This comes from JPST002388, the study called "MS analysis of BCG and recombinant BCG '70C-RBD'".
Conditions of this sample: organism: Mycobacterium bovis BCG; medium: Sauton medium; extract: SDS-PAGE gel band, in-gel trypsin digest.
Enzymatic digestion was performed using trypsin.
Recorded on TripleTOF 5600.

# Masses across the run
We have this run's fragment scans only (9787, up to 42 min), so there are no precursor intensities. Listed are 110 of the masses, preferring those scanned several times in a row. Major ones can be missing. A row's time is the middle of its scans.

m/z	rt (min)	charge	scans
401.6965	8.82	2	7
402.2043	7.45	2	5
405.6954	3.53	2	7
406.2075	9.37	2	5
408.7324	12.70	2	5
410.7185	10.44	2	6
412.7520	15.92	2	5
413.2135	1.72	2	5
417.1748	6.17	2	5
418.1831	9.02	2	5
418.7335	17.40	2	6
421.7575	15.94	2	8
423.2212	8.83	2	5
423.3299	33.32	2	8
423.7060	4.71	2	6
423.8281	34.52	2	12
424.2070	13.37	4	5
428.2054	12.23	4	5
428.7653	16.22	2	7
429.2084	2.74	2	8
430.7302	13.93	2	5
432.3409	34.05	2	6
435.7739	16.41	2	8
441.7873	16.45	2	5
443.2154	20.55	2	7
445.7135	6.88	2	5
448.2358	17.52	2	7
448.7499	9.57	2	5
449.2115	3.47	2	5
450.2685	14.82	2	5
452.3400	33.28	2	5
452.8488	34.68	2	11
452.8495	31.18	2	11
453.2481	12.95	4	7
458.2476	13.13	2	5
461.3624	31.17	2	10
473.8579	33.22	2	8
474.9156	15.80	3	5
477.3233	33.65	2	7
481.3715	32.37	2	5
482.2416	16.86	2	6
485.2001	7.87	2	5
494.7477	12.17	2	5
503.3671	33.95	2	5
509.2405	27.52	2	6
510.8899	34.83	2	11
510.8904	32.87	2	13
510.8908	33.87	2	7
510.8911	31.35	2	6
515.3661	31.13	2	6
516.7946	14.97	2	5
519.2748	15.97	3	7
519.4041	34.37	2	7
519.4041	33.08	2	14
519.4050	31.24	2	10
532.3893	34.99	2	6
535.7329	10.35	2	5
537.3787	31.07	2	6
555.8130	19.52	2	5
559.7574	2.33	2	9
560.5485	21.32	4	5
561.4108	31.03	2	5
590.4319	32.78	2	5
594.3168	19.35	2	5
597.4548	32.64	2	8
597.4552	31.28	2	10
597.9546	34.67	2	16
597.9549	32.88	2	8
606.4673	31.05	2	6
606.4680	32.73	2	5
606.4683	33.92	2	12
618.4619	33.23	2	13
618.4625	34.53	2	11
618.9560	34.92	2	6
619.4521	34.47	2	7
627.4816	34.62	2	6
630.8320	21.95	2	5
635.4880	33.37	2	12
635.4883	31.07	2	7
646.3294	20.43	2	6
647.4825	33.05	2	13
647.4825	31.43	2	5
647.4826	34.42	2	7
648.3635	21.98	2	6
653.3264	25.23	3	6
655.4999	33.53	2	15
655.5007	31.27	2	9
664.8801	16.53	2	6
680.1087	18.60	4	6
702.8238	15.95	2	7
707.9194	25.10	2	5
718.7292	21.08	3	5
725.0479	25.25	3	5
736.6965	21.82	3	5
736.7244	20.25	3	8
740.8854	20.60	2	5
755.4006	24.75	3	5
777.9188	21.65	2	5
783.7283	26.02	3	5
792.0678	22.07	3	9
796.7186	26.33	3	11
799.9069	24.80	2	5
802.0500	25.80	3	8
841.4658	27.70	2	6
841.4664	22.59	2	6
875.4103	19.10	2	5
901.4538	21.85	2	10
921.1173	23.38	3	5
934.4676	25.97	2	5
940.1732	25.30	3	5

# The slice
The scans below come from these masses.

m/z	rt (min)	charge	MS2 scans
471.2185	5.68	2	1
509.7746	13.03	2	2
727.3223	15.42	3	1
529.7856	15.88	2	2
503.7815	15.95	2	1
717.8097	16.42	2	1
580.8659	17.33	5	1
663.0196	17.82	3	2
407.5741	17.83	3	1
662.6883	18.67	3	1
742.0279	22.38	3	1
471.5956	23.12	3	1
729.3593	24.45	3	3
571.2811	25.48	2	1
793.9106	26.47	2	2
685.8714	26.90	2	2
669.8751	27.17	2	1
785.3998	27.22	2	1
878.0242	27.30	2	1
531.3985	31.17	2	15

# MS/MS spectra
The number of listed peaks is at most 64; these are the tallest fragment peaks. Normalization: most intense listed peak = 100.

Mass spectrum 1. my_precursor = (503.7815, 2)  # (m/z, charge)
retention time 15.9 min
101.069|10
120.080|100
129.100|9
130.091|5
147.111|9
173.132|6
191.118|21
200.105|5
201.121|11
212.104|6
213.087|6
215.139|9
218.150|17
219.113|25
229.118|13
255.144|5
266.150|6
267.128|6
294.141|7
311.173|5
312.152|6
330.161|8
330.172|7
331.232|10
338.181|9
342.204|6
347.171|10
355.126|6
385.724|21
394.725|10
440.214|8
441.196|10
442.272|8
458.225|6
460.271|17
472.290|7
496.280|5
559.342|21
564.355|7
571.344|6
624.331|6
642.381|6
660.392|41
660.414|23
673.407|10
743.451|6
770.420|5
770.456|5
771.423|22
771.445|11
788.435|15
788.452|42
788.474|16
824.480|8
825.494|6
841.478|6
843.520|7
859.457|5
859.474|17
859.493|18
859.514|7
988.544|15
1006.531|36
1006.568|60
Peak assignments:
ion	m/z
y1	147.111
y2	218.150
y3	331.232
y4	460.271
y5	559.342
y6	660.392
y7	788.452
y7++	394.725
y8	859.493
b2	219.113
b3	347.171
y1-H2O	129.100
y2-NH3	201.121
y4-H2O	442.272
y6-H2O	642.381
y7-H2O	770.456
y7-H2O++	385.724
y8-H2O	841.478
a2	191.118
parent	1006.568
AQ internal	200.105
VE internal	229.118
TVE-H2O internal	312.152
TVE internal	330.161
VEL internal	342.204
QTVE internal	458.225
imm Q	101.069
imm F	120.080
Best candidate: FAQTVELAK
Confidence: 99%
Close rivals: none

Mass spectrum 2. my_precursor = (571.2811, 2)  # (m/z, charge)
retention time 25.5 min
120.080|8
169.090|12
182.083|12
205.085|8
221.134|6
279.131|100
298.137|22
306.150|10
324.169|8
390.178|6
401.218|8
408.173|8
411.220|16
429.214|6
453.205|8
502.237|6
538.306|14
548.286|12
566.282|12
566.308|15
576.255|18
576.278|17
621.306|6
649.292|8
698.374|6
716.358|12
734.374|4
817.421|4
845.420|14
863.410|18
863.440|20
Peak assignments:
ion	m/z
y1	182.083
y2	279.131
y3	408.173
y5	576.255
b5	566.308
b7	734.374
b8	863.440
y3-H2O	390.178
b4-H2O	401.218
b5-H2O	548.286
b7-H2O	716.358
b8-H2O	845.420
a5	538.306
PAE internal	298.137
TFGF internal	453.205
imm F	120.080
Best candidate: LTFGFPAEPY
Confidence: 85%
Close rivals: none

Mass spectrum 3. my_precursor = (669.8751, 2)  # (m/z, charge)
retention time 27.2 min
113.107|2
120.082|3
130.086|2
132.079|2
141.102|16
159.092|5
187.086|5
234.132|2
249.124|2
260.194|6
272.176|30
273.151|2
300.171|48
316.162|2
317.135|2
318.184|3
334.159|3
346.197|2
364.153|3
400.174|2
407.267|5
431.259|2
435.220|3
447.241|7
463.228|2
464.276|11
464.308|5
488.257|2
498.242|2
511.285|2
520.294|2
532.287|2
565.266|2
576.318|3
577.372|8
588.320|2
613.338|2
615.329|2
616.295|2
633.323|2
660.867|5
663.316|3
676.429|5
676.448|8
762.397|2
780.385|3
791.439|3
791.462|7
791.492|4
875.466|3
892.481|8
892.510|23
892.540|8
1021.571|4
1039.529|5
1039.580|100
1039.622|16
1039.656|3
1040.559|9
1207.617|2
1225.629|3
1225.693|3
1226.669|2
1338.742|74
Peak assignments:
ion	m/z
y2	260.194
y3	407.267
y4	464.276
y5	577.372
y6	676.448
y7	791.462
y8	892.510
y9	1039.580
y9++	520.294
y10	1225.693
y10++	613.338
b2	300.171
b3	447.241
b5	663.316
b6	762.397
b7	875.466
y1-NH3	130.086
y9-H2O	1021.571
y9-H2O++	511.285
a2	272.176
parent-H2O++	660.867
parent	1338.742
FT internal	249.124
LGF internal	318.184
WF internal	334.159
FTD internal	364.153
LGFL internal	431.259
imm F	120.082
imm W	159.092
Best candidate: LWFTDVLGFLK
Confidence: 99%
Close rivals: none

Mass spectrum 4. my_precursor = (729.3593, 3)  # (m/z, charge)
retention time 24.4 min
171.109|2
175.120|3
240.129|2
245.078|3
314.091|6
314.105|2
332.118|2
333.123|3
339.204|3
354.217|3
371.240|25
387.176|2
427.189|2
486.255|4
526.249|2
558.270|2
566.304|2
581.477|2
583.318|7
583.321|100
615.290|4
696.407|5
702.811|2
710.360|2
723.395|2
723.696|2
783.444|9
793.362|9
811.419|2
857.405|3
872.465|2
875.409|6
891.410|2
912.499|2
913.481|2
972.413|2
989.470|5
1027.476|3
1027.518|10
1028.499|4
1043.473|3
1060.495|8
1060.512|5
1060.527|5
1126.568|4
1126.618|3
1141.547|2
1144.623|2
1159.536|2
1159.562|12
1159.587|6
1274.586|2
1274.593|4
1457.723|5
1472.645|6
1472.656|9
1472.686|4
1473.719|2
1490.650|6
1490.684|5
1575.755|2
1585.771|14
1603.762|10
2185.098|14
Peak assignments:
ion	m/z
y1	175.120
y3	371.240
y5	583.321
y6	696.407
y7	783.444
y8	912.499
y9	1027.518
y10	1126.568
b2	171.109
b5	486.255
b6	615.290
b8	875.409
b9	989.470
b10	1060.495
b11	1159.562
b12	1274.593
b14	1490.684
b15	1603.762
y3-NH3	354.217
y5-NH3	566.304
b3-H2O	240.129
b4-H2O	339.204
b7-H2O	710.360
b8-CH4SO	811.419
b8-H2O	857.405
b9-NH3	972.413
b10-NH3	1043.473
b11-H2O	1141.547
b14-H2O	1472.656
b15-H2O	1585.771
a15	1575.755
parent-NH3+++	723.696
DE internal	245.078
M[Oxidation]NA internal	333.123
Best candidate: VASVEELM[Oxidation]NAVDESIPDPVR
Confidence: 99%
Close rivals: none

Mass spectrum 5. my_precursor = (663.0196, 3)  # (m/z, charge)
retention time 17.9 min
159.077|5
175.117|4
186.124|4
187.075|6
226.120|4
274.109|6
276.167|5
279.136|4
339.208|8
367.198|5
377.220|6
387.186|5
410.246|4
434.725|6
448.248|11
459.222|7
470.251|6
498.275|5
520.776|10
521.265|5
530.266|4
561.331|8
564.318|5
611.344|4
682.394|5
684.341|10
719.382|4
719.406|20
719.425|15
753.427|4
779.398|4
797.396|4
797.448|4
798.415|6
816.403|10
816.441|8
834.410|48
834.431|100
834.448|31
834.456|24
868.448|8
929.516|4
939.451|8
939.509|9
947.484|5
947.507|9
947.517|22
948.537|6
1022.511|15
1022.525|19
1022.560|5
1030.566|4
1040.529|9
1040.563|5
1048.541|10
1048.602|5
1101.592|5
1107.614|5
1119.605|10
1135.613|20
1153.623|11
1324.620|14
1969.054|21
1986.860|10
Peak assignments:
ion	m/z
y1	175.117
y2	276.167
y3	377.220
y4	448.248
y5	561.331
y7	719.406
y8	834.431
y9	947.517
y10	1048.541
y11	1119.605
b2	187.075
b3	274.109
b5	459.222
b7	684.341
b8	797.396
b9	868.448
b9++	434.725
b10	939.509
b10++	470.251
b11	1040.529
b11++	520.776
b12	1153.623
y8-H2O	816.403
y9-H2O	929.516
y10-H2O	1030.566
y11-H2O	1101.592
b8-H2O	779.398
b11-H2O	1022.525
b12-H2O	1135.613
a2	159.077
GK internal	186.124
PQ internal	226.120
PQI internal	339.208
TLN[Deamidated]G internal	387.186
PQIA internal	410.246
y9 iso1	948.537
Best candidate: DASGKPQIAATLN[Deamidated]GTLATTR
Confidence: 99%
Close rivals: none

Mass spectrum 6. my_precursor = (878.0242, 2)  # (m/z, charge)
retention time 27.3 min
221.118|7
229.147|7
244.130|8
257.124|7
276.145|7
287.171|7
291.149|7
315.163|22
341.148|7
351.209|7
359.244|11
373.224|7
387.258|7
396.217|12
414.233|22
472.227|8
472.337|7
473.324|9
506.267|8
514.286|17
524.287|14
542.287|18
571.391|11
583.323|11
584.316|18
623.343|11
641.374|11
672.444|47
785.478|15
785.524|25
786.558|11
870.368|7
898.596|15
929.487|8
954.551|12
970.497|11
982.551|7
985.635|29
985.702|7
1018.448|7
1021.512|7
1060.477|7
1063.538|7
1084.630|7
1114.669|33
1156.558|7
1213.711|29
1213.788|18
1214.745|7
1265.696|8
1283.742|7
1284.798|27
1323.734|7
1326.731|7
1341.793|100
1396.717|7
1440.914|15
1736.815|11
Peak assignments:
ion	m/z
y3	359.244
y4	472.337
y5	571.391
y6	672.444
y7	785.524
y8	898.596
y9	985.635
y10	1114.669
y11	1213.788
y12	1284.798
y13	1341.793
y14	1440.914
b3	244.130
b4	315.163
b5	414.233
b7	542.287
b8	641.374
b11	970.497
b14	1283.742
b5-H2O	396.217
b7-H2O	524.287
b8-H2O	623.343
b14-H2O	1265.696
a4	287.171
Best candidate: SVGAVGAVESILTVLALR
Confidence: 99%
Close rivals: none

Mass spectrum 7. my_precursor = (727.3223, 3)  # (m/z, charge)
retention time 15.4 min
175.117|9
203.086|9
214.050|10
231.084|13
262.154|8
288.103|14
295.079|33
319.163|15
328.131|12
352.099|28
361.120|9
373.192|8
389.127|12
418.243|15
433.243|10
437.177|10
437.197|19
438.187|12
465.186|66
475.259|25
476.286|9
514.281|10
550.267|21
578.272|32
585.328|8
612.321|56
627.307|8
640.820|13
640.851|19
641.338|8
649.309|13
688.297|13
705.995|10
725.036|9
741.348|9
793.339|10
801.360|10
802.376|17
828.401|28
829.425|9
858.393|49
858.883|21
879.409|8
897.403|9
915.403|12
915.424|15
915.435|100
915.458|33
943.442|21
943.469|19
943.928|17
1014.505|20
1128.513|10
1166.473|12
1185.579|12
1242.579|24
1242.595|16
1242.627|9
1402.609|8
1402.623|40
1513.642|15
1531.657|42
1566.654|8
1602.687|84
Peak assignments:
ion	m/z
y1	175.117
y2	262.154
y3	319.163
y4	418.243
y5	475.259
y6	612.321
y7	741.348
y8	828.401
y9	915.424
y10	1014.505
y11	1128.513
y12	1185.579
y13	1242.579
y14	1402.609
y15	1531.657
y16	1602.687
y17++	858.393
y19++	943.442
b2	295.079
b3	352.099
b4	465.186
b5	578.272
b6	649.309
b11	1166.473
y9-H2O	897.403
y15-H2O	1513.642
y16-NH3++	793.339
b2-CH4SO	231.084
b3-CH4SO	288.103
a5	550.267
parent-CH4SO+++	705.995
AEC[Carbamidomethyl] internal	361.120
C[Carbamidomethyl]GGN internal	389.127
y17++ iso1	858.883
y19++ iso1	943.928
Best candidate: M[Oxidation]M[Oxidation]GLIAEC[Carbamidomethyl]GGNVSSEHGVGSR
Confidence: 99%
Close rivals: none

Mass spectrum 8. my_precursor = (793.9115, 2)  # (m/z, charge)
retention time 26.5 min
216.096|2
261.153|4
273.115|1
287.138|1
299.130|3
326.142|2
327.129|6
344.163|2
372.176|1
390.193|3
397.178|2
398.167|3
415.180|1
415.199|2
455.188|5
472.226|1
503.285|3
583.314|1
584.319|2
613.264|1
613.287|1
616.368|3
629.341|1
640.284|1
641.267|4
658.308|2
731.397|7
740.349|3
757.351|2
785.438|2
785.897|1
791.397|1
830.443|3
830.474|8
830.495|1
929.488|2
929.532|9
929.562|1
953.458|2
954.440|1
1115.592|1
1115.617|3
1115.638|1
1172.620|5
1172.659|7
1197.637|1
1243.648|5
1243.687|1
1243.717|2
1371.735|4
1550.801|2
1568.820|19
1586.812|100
Peak assignments:
ion	m/z
y3	261.153
y4	390.193
y5	503.285
y6	616.368
y7	731.397
y8	830.474
y9	929.532
y10	1115.617
y11	1172.620
y12	1243.687
y14	1371.735
b2	216.096
b3	273.115
b4	344.163
b5	415.199
b6	472.226
b7	658.308
b8	757.351
b12	1197.637
y4-H2O	372.176
b4-H2O	326.142
b4-NH3	327.129
b5-H2O	397.178
b5-NH3	398.167
b6-NH3	455.188
b7-H2O	640.284
b7-NH3	641.267
b8-NH3	740.349
b10-H2O	953.458
b10-NH3	954.440
parent	1586.812
SGAA internal	287.138
Best candidate: QSGAAGWVVDLLEGGK
Confidence: 99%
Close rivals: none

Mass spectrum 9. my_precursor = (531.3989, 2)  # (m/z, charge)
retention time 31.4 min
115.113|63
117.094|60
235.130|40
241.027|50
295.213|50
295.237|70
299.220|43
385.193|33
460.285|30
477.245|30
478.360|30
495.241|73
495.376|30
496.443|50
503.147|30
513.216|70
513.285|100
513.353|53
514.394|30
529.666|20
Peak assignments: -
Best candidate: not identified

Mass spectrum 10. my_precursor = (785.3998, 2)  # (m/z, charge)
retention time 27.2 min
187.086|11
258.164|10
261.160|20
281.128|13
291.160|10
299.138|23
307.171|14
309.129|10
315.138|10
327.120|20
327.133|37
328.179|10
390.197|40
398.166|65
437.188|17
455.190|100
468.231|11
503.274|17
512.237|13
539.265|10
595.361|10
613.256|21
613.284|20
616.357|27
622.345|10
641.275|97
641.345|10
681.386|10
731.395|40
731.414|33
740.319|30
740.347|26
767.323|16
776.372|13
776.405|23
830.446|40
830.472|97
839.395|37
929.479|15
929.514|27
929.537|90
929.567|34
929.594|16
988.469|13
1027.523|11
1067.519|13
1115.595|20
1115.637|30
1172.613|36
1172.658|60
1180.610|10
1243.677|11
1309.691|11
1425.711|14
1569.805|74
Against scan 8, this peptide measures about 17.02 Da lighter. The peaks in common include scan 8's y5, y6, y7, y8, y9, y10, y11 and y12. Moved by the same mass: scan 8's b4 to 327.133, b5 to 398.166, b7 to 641.275, b12 to 1180.610.
Peak assignments:
ion	m/z
y3	261.160
y4	390.197
y5	503.274
y6	616.357
y7	731.395
y8	830.472
y9	929.537
y10	1115.595
y11	1172.613
y12	1243.677
y12++	622.345
b4	327.133
b5	398.166
b6	455.190
b7	641.275
b8	740.347
b9	839.395
b11	1067.519
b12	1180.610
b13	1309.691
b4-H2O	309.129
b6-H2O	437.188
a4	299.138
a7	613.284
parent-H2O++	776.405
parent	1569.805
Best candidate: [Gln->pyro-Glu]-QSGAAGWVVDLLEGGK
Confidence: 99%
Close rivals: none

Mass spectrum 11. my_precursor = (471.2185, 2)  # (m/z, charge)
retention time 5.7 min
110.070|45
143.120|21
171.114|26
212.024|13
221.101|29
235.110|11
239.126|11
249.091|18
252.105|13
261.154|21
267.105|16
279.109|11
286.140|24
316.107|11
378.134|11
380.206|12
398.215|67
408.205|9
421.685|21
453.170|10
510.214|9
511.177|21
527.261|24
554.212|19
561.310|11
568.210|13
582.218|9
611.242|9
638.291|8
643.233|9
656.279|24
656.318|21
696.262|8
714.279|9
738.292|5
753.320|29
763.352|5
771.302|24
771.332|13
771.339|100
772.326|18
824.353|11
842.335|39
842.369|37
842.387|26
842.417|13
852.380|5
Peak assignments:
ion	m/z
y3	261.154
y4	398.215
y5	527.261
y6	656.318
y7	771.332
y8	842.369
y8++	421.685
b2	171.114
b3	286.140
b7	738.292
y4-H2O	380.206
y6-H2O	638.291
y7-H2O	753.320
y8-H2O	824.353
a2	143.120
HGG internal	252.105
EH internal	267.105
EEHG internal	453.170
DEEH internal	511.177
imm H	110.070
Best candidate: VADEEHGGK
Confidence: 99%
Close rivals: none

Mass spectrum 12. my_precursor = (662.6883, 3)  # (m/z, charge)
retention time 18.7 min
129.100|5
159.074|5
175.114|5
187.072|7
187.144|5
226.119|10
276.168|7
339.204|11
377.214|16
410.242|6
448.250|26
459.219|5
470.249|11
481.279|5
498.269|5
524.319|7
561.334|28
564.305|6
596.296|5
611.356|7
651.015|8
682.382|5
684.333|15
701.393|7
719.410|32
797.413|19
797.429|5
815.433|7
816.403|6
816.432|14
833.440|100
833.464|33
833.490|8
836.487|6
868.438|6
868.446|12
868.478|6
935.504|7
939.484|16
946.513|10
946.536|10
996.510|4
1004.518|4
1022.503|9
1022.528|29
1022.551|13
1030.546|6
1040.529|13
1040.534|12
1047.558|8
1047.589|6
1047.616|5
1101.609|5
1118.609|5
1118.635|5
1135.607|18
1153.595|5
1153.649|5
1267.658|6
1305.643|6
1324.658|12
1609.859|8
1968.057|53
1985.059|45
Relative to scan 5, the neutral mass is about 0.99 Da lighter. Shared peaks include that scan's b10++, b11, y1, y2, y3, y4, y5 and y7. Shifted by that mass: scan 5's y8 to 833.440, y9 to 946.536, y11 to 1118.609.
Peak assignments:
ion	m/z
y1	175.114
y2	276.168
y3	377.214
y4	448.250
y5	561.334
y7	719.410
y8	833.440
y9	946.536
y10	1047.589
y11	1118.609
b2	187.072
b5	459.219
b7	684.333
b8	797.413
b9	868.446
b10	939.484
b10++	470.249
b11	1040.534
b12	1153.595
b13	1267.658
b14	1324.658
b17	1609.859
y7-H2O	701.393
y8-H2O	815.433
y8-NH3	816.432
y10-NH3	1030.546
y11-NH3	1101.609
b11-H2O	1022.528
b12-H2O	1135.607
a2	159.074
PQ internal	226.119
PQI internal	339.204
PQIA internal	410.242
PQIAA internal	481.279
Best candidate: DASGKPQIAATLNGTLATTR
Confidence: 99%
Close rivals: none

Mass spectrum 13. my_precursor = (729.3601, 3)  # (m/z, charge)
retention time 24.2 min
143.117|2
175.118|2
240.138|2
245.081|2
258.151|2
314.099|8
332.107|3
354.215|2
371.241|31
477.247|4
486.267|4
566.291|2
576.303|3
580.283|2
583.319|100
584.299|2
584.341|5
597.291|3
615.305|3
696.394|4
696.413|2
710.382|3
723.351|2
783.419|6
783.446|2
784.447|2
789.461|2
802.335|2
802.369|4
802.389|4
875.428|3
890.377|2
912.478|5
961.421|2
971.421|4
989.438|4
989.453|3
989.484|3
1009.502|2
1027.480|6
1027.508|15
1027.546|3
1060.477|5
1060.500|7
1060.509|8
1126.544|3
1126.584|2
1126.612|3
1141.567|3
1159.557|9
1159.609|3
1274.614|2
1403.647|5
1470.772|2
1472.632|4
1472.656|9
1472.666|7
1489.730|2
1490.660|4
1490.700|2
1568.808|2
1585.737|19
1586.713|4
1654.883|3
The same precursor as scan 4 and at about the same time. The peaks in common include scan 4's y1, y3, y5, y6, y7, y8, y9 and y10.
Peak assignments:
ion	m/z
y1	175.118
y3	371.241
y5	583.319
y6	696.413
y7	783.446
y8	912.478
y9	1027.508
y10	1126.584
b3	258.151
b5	486.267
b6	615.305
b8	875.428
b9	989.453
b10	1060.500
b11	1159.557
b12	1274.614
b13	1403.647
b14	1490.660
y3-NH3	354.215
y5-NH3	566.291
y9-H2O	1009.502
b3-H2O	240.138
b6-H2O	597.291
b7-H2O	710.382
b9-H2O	971.421
b11-H2O	1141.567
b14-H2O	1472.656
b15-H2O	1585.737
b15-NH3	1586.713
a2	143.117
parent-H2O+++	723.351
DE internal	245.081
DES-H2O internal	314.099
DES internal	332.107
Best candidate: VASVEELM[Oxidation]NAVDESIPDPVR
Confidence: 99%
Close rivals: none

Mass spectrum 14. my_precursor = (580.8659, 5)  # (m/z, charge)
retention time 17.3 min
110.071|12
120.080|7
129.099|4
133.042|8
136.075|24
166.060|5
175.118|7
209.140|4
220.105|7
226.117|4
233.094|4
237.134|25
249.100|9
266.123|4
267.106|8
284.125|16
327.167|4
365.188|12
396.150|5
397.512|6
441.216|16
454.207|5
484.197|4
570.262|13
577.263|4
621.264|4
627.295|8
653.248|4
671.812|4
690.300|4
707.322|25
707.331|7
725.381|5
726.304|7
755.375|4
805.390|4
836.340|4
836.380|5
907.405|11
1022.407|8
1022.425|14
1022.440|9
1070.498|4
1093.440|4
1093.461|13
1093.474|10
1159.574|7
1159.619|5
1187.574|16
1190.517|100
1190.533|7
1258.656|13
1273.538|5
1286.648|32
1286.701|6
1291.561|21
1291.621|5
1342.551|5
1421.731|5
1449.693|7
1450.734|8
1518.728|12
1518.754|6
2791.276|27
Peak assignments:
ion	m/z
y1	175.118
y3	441.216
y4	570.262
y5	707.322
y6	836.380
y7	907.405
y7++	454.207
y8	1022.425
y9	1093.461
y10	1190.517
y10+++	397.512
y11	1291.561
y12++	726.304
b2	237.134
b3	365.188
b5	627.295
b6	755.375
b10	1187.574
b11	1286.648
b12	1449.693
b12++	725.381
b13++	805.390
y5-NH3	690.300
y11-H2O	1273.538
a2	209.140
a10	1159.574
a11	1258.656
a12	1421.731
parent-H2O^5	577.263
EH-H2O internal	249.100
HQ internal	266.123
EH internal	267.106
PAD internal	284.125
EHE internal	396.150
PADAE internal	484.197
PADAEH internal	621.264
imm H	110.071
imm F	120.080
imm C(cam)	133.042
imm Y	136.075
Best candidate: VHQFDKVEGFVYC[Carbamidomethyl]TPADAEHEHER
Confidence: 99%
Close rivals: none

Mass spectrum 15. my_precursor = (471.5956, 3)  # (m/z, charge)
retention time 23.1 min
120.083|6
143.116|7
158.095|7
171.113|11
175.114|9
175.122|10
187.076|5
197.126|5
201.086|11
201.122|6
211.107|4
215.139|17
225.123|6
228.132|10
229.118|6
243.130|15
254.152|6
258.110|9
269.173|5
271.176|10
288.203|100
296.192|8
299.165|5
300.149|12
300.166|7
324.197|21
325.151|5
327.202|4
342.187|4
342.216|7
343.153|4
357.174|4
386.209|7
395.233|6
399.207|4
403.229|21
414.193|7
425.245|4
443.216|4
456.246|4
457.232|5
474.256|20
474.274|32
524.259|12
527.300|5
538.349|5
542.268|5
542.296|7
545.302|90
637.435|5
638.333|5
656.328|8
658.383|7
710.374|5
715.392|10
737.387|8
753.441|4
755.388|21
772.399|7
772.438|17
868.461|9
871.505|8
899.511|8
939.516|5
Peak assignments:
ion	m/z
y1	175.122
y2	288.203
y3	403.229
y4	474.274
y5	545.302
y6	658.383
y7	715.392
y8	772.438
y9	871.505
b2	243.130
b5	542.268
b8	755.388
b9	868.461
b10	939.516
y1-NH3	158.095
y2-NH3	271.176
y3-NH3	386.209
y4-H2O	456.246
y4-NH3	457.232
y4-NH3++	229.118
y5-H2O	527.300
b2-H2O	225.123
b3-H2O	324.197
b4-H2O	395.233
b5-H2O	524.259
b8-H2O	737.387
a2	215.139
VA-CO internal	143.116
VA internal	171.113
AE internal	201.086
GGL internal	228.132
AAD internal	258.110
GGLA internal	299.165
VAE internal	300.149
VGGL internal	327.202
AEVG internal	357.174
Best candidate: ELVAEVGGLAADLR
Confidence: 99%
Close rivals: none

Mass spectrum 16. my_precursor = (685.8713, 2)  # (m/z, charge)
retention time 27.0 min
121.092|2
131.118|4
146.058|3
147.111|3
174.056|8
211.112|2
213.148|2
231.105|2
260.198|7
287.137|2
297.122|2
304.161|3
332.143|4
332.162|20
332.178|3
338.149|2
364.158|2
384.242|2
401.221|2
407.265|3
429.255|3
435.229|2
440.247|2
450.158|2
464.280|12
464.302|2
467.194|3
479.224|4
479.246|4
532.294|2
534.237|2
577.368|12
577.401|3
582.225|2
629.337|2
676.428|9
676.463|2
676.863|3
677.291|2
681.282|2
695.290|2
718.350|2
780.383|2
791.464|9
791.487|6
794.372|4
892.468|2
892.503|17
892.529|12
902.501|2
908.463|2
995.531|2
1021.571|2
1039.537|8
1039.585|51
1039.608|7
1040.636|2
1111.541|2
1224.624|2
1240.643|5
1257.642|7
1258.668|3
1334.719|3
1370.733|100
Compared with scan 3, the neutral mass is about 31.99 Da heavier. Shared peaks include that scan's y2, y3, y4, y5, y7, y8 and y9. Shifted by that mass, divided by the ion's charge: scan 3's b2 to 332.162, b3 to 479.224, b6 to 794.372, y10++ to 629.337.
Peak assignments:
ion	m/z
y1	147.111
y2	260.198
y3	407.265
y4	464.280
y5	577.368
y6	676.428
y7	791.464
y8	892.503
y9	1039.585
y10	1257.642
y10++	629.337
b2	332.162
b3	479.224
b5	695.290
b6	794.372
b9	1111.541
b10	1224.624
y9-H2O	1021.571
y10-NH3	1240.643
b5-H2O	677.291
a2	304.161
parent-H2O++	676.863
parent	1370.733
W[Dioxidation]FT internal	467.194
W[Dioxidation]FTD internal	582.225
Best candidate: LW[Dioxidation]FTDVLGFLK
Confidence: 90%
Close rivals: none

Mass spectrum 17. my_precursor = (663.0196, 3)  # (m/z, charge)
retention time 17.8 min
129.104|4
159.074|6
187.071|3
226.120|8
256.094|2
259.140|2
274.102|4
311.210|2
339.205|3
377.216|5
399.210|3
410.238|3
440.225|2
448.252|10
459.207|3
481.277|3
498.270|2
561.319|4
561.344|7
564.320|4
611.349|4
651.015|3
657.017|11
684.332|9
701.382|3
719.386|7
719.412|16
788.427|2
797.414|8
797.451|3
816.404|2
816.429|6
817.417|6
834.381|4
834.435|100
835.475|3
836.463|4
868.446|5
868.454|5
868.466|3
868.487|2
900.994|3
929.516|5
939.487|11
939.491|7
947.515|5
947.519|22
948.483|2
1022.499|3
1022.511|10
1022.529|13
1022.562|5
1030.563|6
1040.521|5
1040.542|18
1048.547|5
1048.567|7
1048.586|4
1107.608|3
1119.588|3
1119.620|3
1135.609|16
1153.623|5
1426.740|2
Same precursor as scan 5 and at about the same time. Recurring here: scan 5's b12, y3, y4, y5, y7, y8, y9 and y11.
Peak assignments:
ion	m/z
y3	377.216
y4	448.252
y5	561.344
y7	719.412
y8	834.435
y9	947.515
y10	1048.567
y11	1119.588
y18++	900.994
b2	187.071
b3	274.102
b7	684.332
b8	797.414
b8++	399.210
b9	868.454
b10	939.491
b11	1040.542
b12	1153.623
b15	1426.740
y2-NH3	259.140
y8-H2O	816.429
y8-NH3	817.417
y9-H2O	929.516
y10-H2O	1030.563
b3-H2O	256.094
b11-H2O	1022.529
b12-H2O	1135.609
a2	159.074
parent-H2O+++	657.017
PQ internal	226.120
PQI internal	339.205
PQIA internal	410.238
PQIAA internal	481.277
Best candidate: DASGKPQIAATLN[Deamidated]GTLATTR
Confidence: 99%
Close rivals: none

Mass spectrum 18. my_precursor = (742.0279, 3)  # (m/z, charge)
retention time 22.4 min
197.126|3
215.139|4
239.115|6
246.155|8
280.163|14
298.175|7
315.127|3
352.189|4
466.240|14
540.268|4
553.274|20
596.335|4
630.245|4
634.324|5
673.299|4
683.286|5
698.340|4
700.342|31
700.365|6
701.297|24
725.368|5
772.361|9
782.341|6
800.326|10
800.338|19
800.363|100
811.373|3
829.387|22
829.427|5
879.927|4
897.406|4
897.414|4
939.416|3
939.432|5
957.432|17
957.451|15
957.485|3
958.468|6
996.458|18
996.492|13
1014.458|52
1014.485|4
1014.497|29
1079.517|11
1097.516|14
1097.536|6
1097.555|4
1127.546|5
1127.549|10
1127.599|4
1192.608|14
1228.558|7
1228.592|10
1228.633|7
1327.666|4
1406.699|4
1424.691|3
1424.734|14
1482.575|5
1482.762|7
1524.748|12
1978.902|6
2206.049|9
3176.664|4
Peak assignments:
ion	m/z
y2	246.155
y4	466.240
y5	553.274
y6	700.342
y7	829.387
y8	957.451
y9	1014.458
y10	1127.549
y11	1228.592
y12	1327.666
y13	1424.734
b2	239.115
b3	352.189
b5	630.245
b6	701.297
b7	800.363
b8	897.414
b9	996.492
b10	1097.536
b12++	634.324
b13++	698.340
b14	1524.748
b16++	879.927
b18	1978.902
y7-H2O	811.373
y8-H2O	939.432
y9-H2O	996.458
y13-H2O	1406.699
b6-H2O	683.286
b7-H2O	782.341
b10-H2O	1079.517
b10-H2O++	540.268
b11-H2O	1192.608
a6	673.299
a7	772.361
VP internal	197.126
TL internal	215.139
PVT-H2O internal	280.163
PVT internal	298.175
GQE internal	315.127
PVTLGQ internal	596.335
y8 iso1	958.468
Best candidate: THLM[Dioxidation]DAVPVTLGQEFSGYAR
Confidence: 90%
Close rivals: none

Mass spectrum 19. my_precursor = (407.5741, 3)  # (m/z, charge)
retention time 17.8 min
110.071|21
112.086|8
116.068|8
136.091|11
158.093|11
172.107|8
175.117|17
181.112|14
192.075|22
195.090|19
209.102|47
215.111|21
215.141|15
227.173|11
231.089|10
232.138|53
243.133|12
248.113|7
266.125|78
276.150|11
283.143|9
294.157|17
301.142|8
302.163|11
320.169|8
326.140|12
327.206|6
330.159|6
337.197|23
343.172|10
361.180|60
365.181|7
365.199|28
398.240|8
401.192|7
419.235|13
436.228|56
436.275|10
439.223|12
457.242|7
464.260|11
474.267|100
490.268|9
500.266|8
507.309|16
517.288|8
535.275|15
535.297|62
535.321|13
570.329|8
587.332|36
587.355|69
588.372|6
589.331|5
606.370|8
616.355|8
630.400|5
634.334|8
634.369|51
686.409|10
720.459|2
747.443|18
Peak assignments:
ion	m/z
y1	175.117
y2	232.138
y3	361.180
y4	474.267
y5	587.355
y6	686.409
b2	209.102
b3	266.125
b4	365.199
b5	436.228
b6	535.297
b7	634.369
b8	747.443
y1-NH3	158.093
y2-NH3	215.111
y3-H2O	343.172
y4-NH3	457.242
y5-NH3	570.329
b3-H2O	248.113
b6-H2O	517.288
b7-H2O	616.355
a2	181.112
a4	337.197
a7	606.370
HG internal	195.090
LE-CO internal	215.141
IL internal	227.173
LE internal	243.133
HGV internal	294.157
GVAV internal	327.206
imm H	110.071
imm R-NH3	112.086
Best candidate: AHGVAVVILEGR
Confidence: 99%
Close rivals: none

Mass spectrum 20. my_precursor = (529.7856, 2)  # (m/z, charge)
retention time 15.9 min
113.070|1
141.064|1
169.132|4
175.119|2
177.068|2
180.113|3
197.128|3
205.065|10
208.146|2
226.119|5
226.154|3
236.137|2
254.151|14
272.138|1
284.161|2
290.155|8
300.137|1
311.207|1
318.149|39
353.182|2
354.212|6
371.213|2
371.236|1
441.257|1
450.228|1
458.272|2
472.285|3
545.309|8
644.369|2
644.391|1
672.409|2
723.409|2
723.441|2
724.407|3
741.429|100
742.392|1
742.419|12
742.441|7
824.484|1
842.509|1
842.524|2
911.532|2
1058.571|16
Peak assignments:
ion	m/z
y1	175.119
y3	371.236
y4	458.272
y5	545.309
y6	644.369
y7	741.429
y7++	371.213
y9	911.532
b2	205.065
b3	318.149
y3-NH3	354.212
y4-NH3	441.257
y7-H2O	723.409
y7-NH3	724.407
b2-CH4SO	141.064
b3-CH4SO	254.151
b3-H2O	300.137
a2	177.068
a3	290.155
parent	1058.571
PV-CO internal	169.132
PV internal	197.128
PVS internal	284.161
y7 iso1	742.441
Best candidate: M[Oxidation]GIPVSSPVR
Confidence: 99%
Close rivals: none

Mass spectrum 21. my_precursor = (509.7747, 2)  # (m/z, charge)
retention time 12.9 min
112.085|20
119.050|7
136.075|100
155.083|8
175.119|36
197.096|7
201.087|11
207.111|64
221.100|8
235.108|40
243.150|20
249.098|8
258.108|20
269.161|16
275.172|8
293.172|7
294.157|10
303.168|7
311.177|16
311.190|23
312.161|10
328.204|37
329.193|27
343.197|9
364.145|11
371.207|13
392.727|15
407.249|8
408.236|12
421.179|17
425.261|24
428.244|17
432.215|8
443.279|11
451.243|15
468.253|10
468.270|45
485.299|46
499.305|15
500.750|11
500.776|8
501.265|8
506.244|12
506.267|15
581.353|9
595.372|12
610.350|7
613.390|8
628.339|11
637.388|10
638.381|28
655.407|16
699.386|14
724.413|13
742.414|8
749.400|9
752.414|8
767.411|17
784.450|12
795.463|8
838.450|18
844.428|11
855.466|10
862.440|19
Peak assignments:
ion	m/z
y1	175.119
y4	485.299
y4++	243.150
y6	655.407
y6++	328.204
y7	784.450
y7++	392.727
y8	855.466
y8++	428.244
b2	235.108
b3	364.145
b4	421.179
b8	844.428
y3-NH3	371.207
y4-NH3	468.270
y5-NH3	581.353
y6-NH3	638.381
y7-NH3	767.411
y8-NH3	838.450
a2	207.111
parent-H2O++	500.776
parent-NH3++	501.265
PG internal	155.083
AE internal	201.087
AEG internal	258.108
imm R-NH3	112.085
imm Y	136.075
Best candidate: YAEGLPGRR
Confidence: 99%
Close rivals: none

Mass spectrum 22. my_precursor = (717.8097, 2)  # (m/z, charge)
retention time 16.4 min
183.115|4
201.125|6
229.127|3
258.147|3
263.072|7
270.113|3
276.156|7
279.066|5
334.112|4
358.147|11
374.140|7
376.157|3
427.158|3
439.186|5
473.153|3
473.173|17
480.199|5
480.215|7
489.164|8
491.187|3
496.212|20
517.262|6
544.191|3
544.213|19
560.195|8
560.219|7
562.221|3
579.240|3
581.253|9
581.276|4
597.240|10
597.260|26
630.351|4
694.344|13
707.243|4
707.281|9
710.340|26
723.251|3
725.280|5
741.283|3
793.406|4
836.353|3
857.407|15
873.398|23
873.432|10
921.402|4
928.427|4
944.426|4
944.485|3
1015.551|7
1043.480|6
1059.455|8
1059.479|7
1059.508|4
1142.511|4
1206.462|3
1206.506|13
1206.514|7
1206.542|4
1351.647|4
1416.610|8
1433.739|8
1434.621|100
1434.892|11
Peak assignments:
ion	m/z
y2	276.156
y3	439.186
y4	496.212
y5	597.260
y6	710.340
y7	873.398
y8	944.426
y9	1059.455
y10	1206.506
b2	229.127
b3	376.157
b4	491.187
b5	562.221
b6	725.280
y2-H2O	258.147
y5-H2O	579.240
y10-CH4SO	1142.511
b3-H2O	358.147
b4-H2O	473.173
b5-H2O	544.213
b6-H2O	707.281
b8-H2O	921.402
a2	201.125
parent	1434.621
M[Oxidation]DA internal	334.112
Best candidate: EVM[Oxidation]DAYLTGM[Dioxidation]EK
Confidence: 90%
Close rivals: none

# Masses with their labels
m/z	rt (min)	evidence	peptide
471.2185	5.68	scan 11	VADEEHGGK
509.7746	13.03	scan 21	YAEGLPGRR
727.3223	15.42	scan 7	M[Oxidation]M[Oxidation]GLIAEC[Carbamidomethyl]GGNVSSEHGVGSR
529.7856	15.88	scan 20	M[Oxidation]GIPVSSPVR
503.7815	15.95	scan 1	FAQTVELAK
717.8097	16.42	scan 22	EVM[Oxidation]DAYLTGM[Dioxidation]EK
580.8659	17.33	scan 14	VHQFDKVEGFVYC[Carbamidomethyl]TPADAEHEHER
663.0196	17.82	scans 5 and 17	DASGKPQIAATLN[Deamidated]GTLATTR
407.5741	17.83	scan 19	AHGVAVVILEGR
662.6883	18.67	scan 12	DASGKPQIAATLNGTLATTR
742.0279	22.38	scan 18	THLM[Dioxidation]DAVPVTLGQEFSGYAR
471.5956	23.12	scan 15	ELVAEVGGLAADLR
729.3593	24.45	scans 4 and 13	VASVEELM[Oxidation]NAVDESIPDPVR
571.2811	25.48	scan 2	LTFGFPAEPY
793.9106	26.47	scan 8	QSGAAGWVVDLLEGGK
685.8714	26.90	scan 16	LW[Dioxidation]FTDVLGFLK
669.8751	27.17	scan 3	LWFTDVLGFLK
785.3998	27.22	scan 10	[Gln->pyro-Glu]-QSGAAGWVVDLLEGGK
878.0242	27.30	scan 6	SVGAVGAVESILTVLALR
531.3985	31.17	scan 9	unlabelled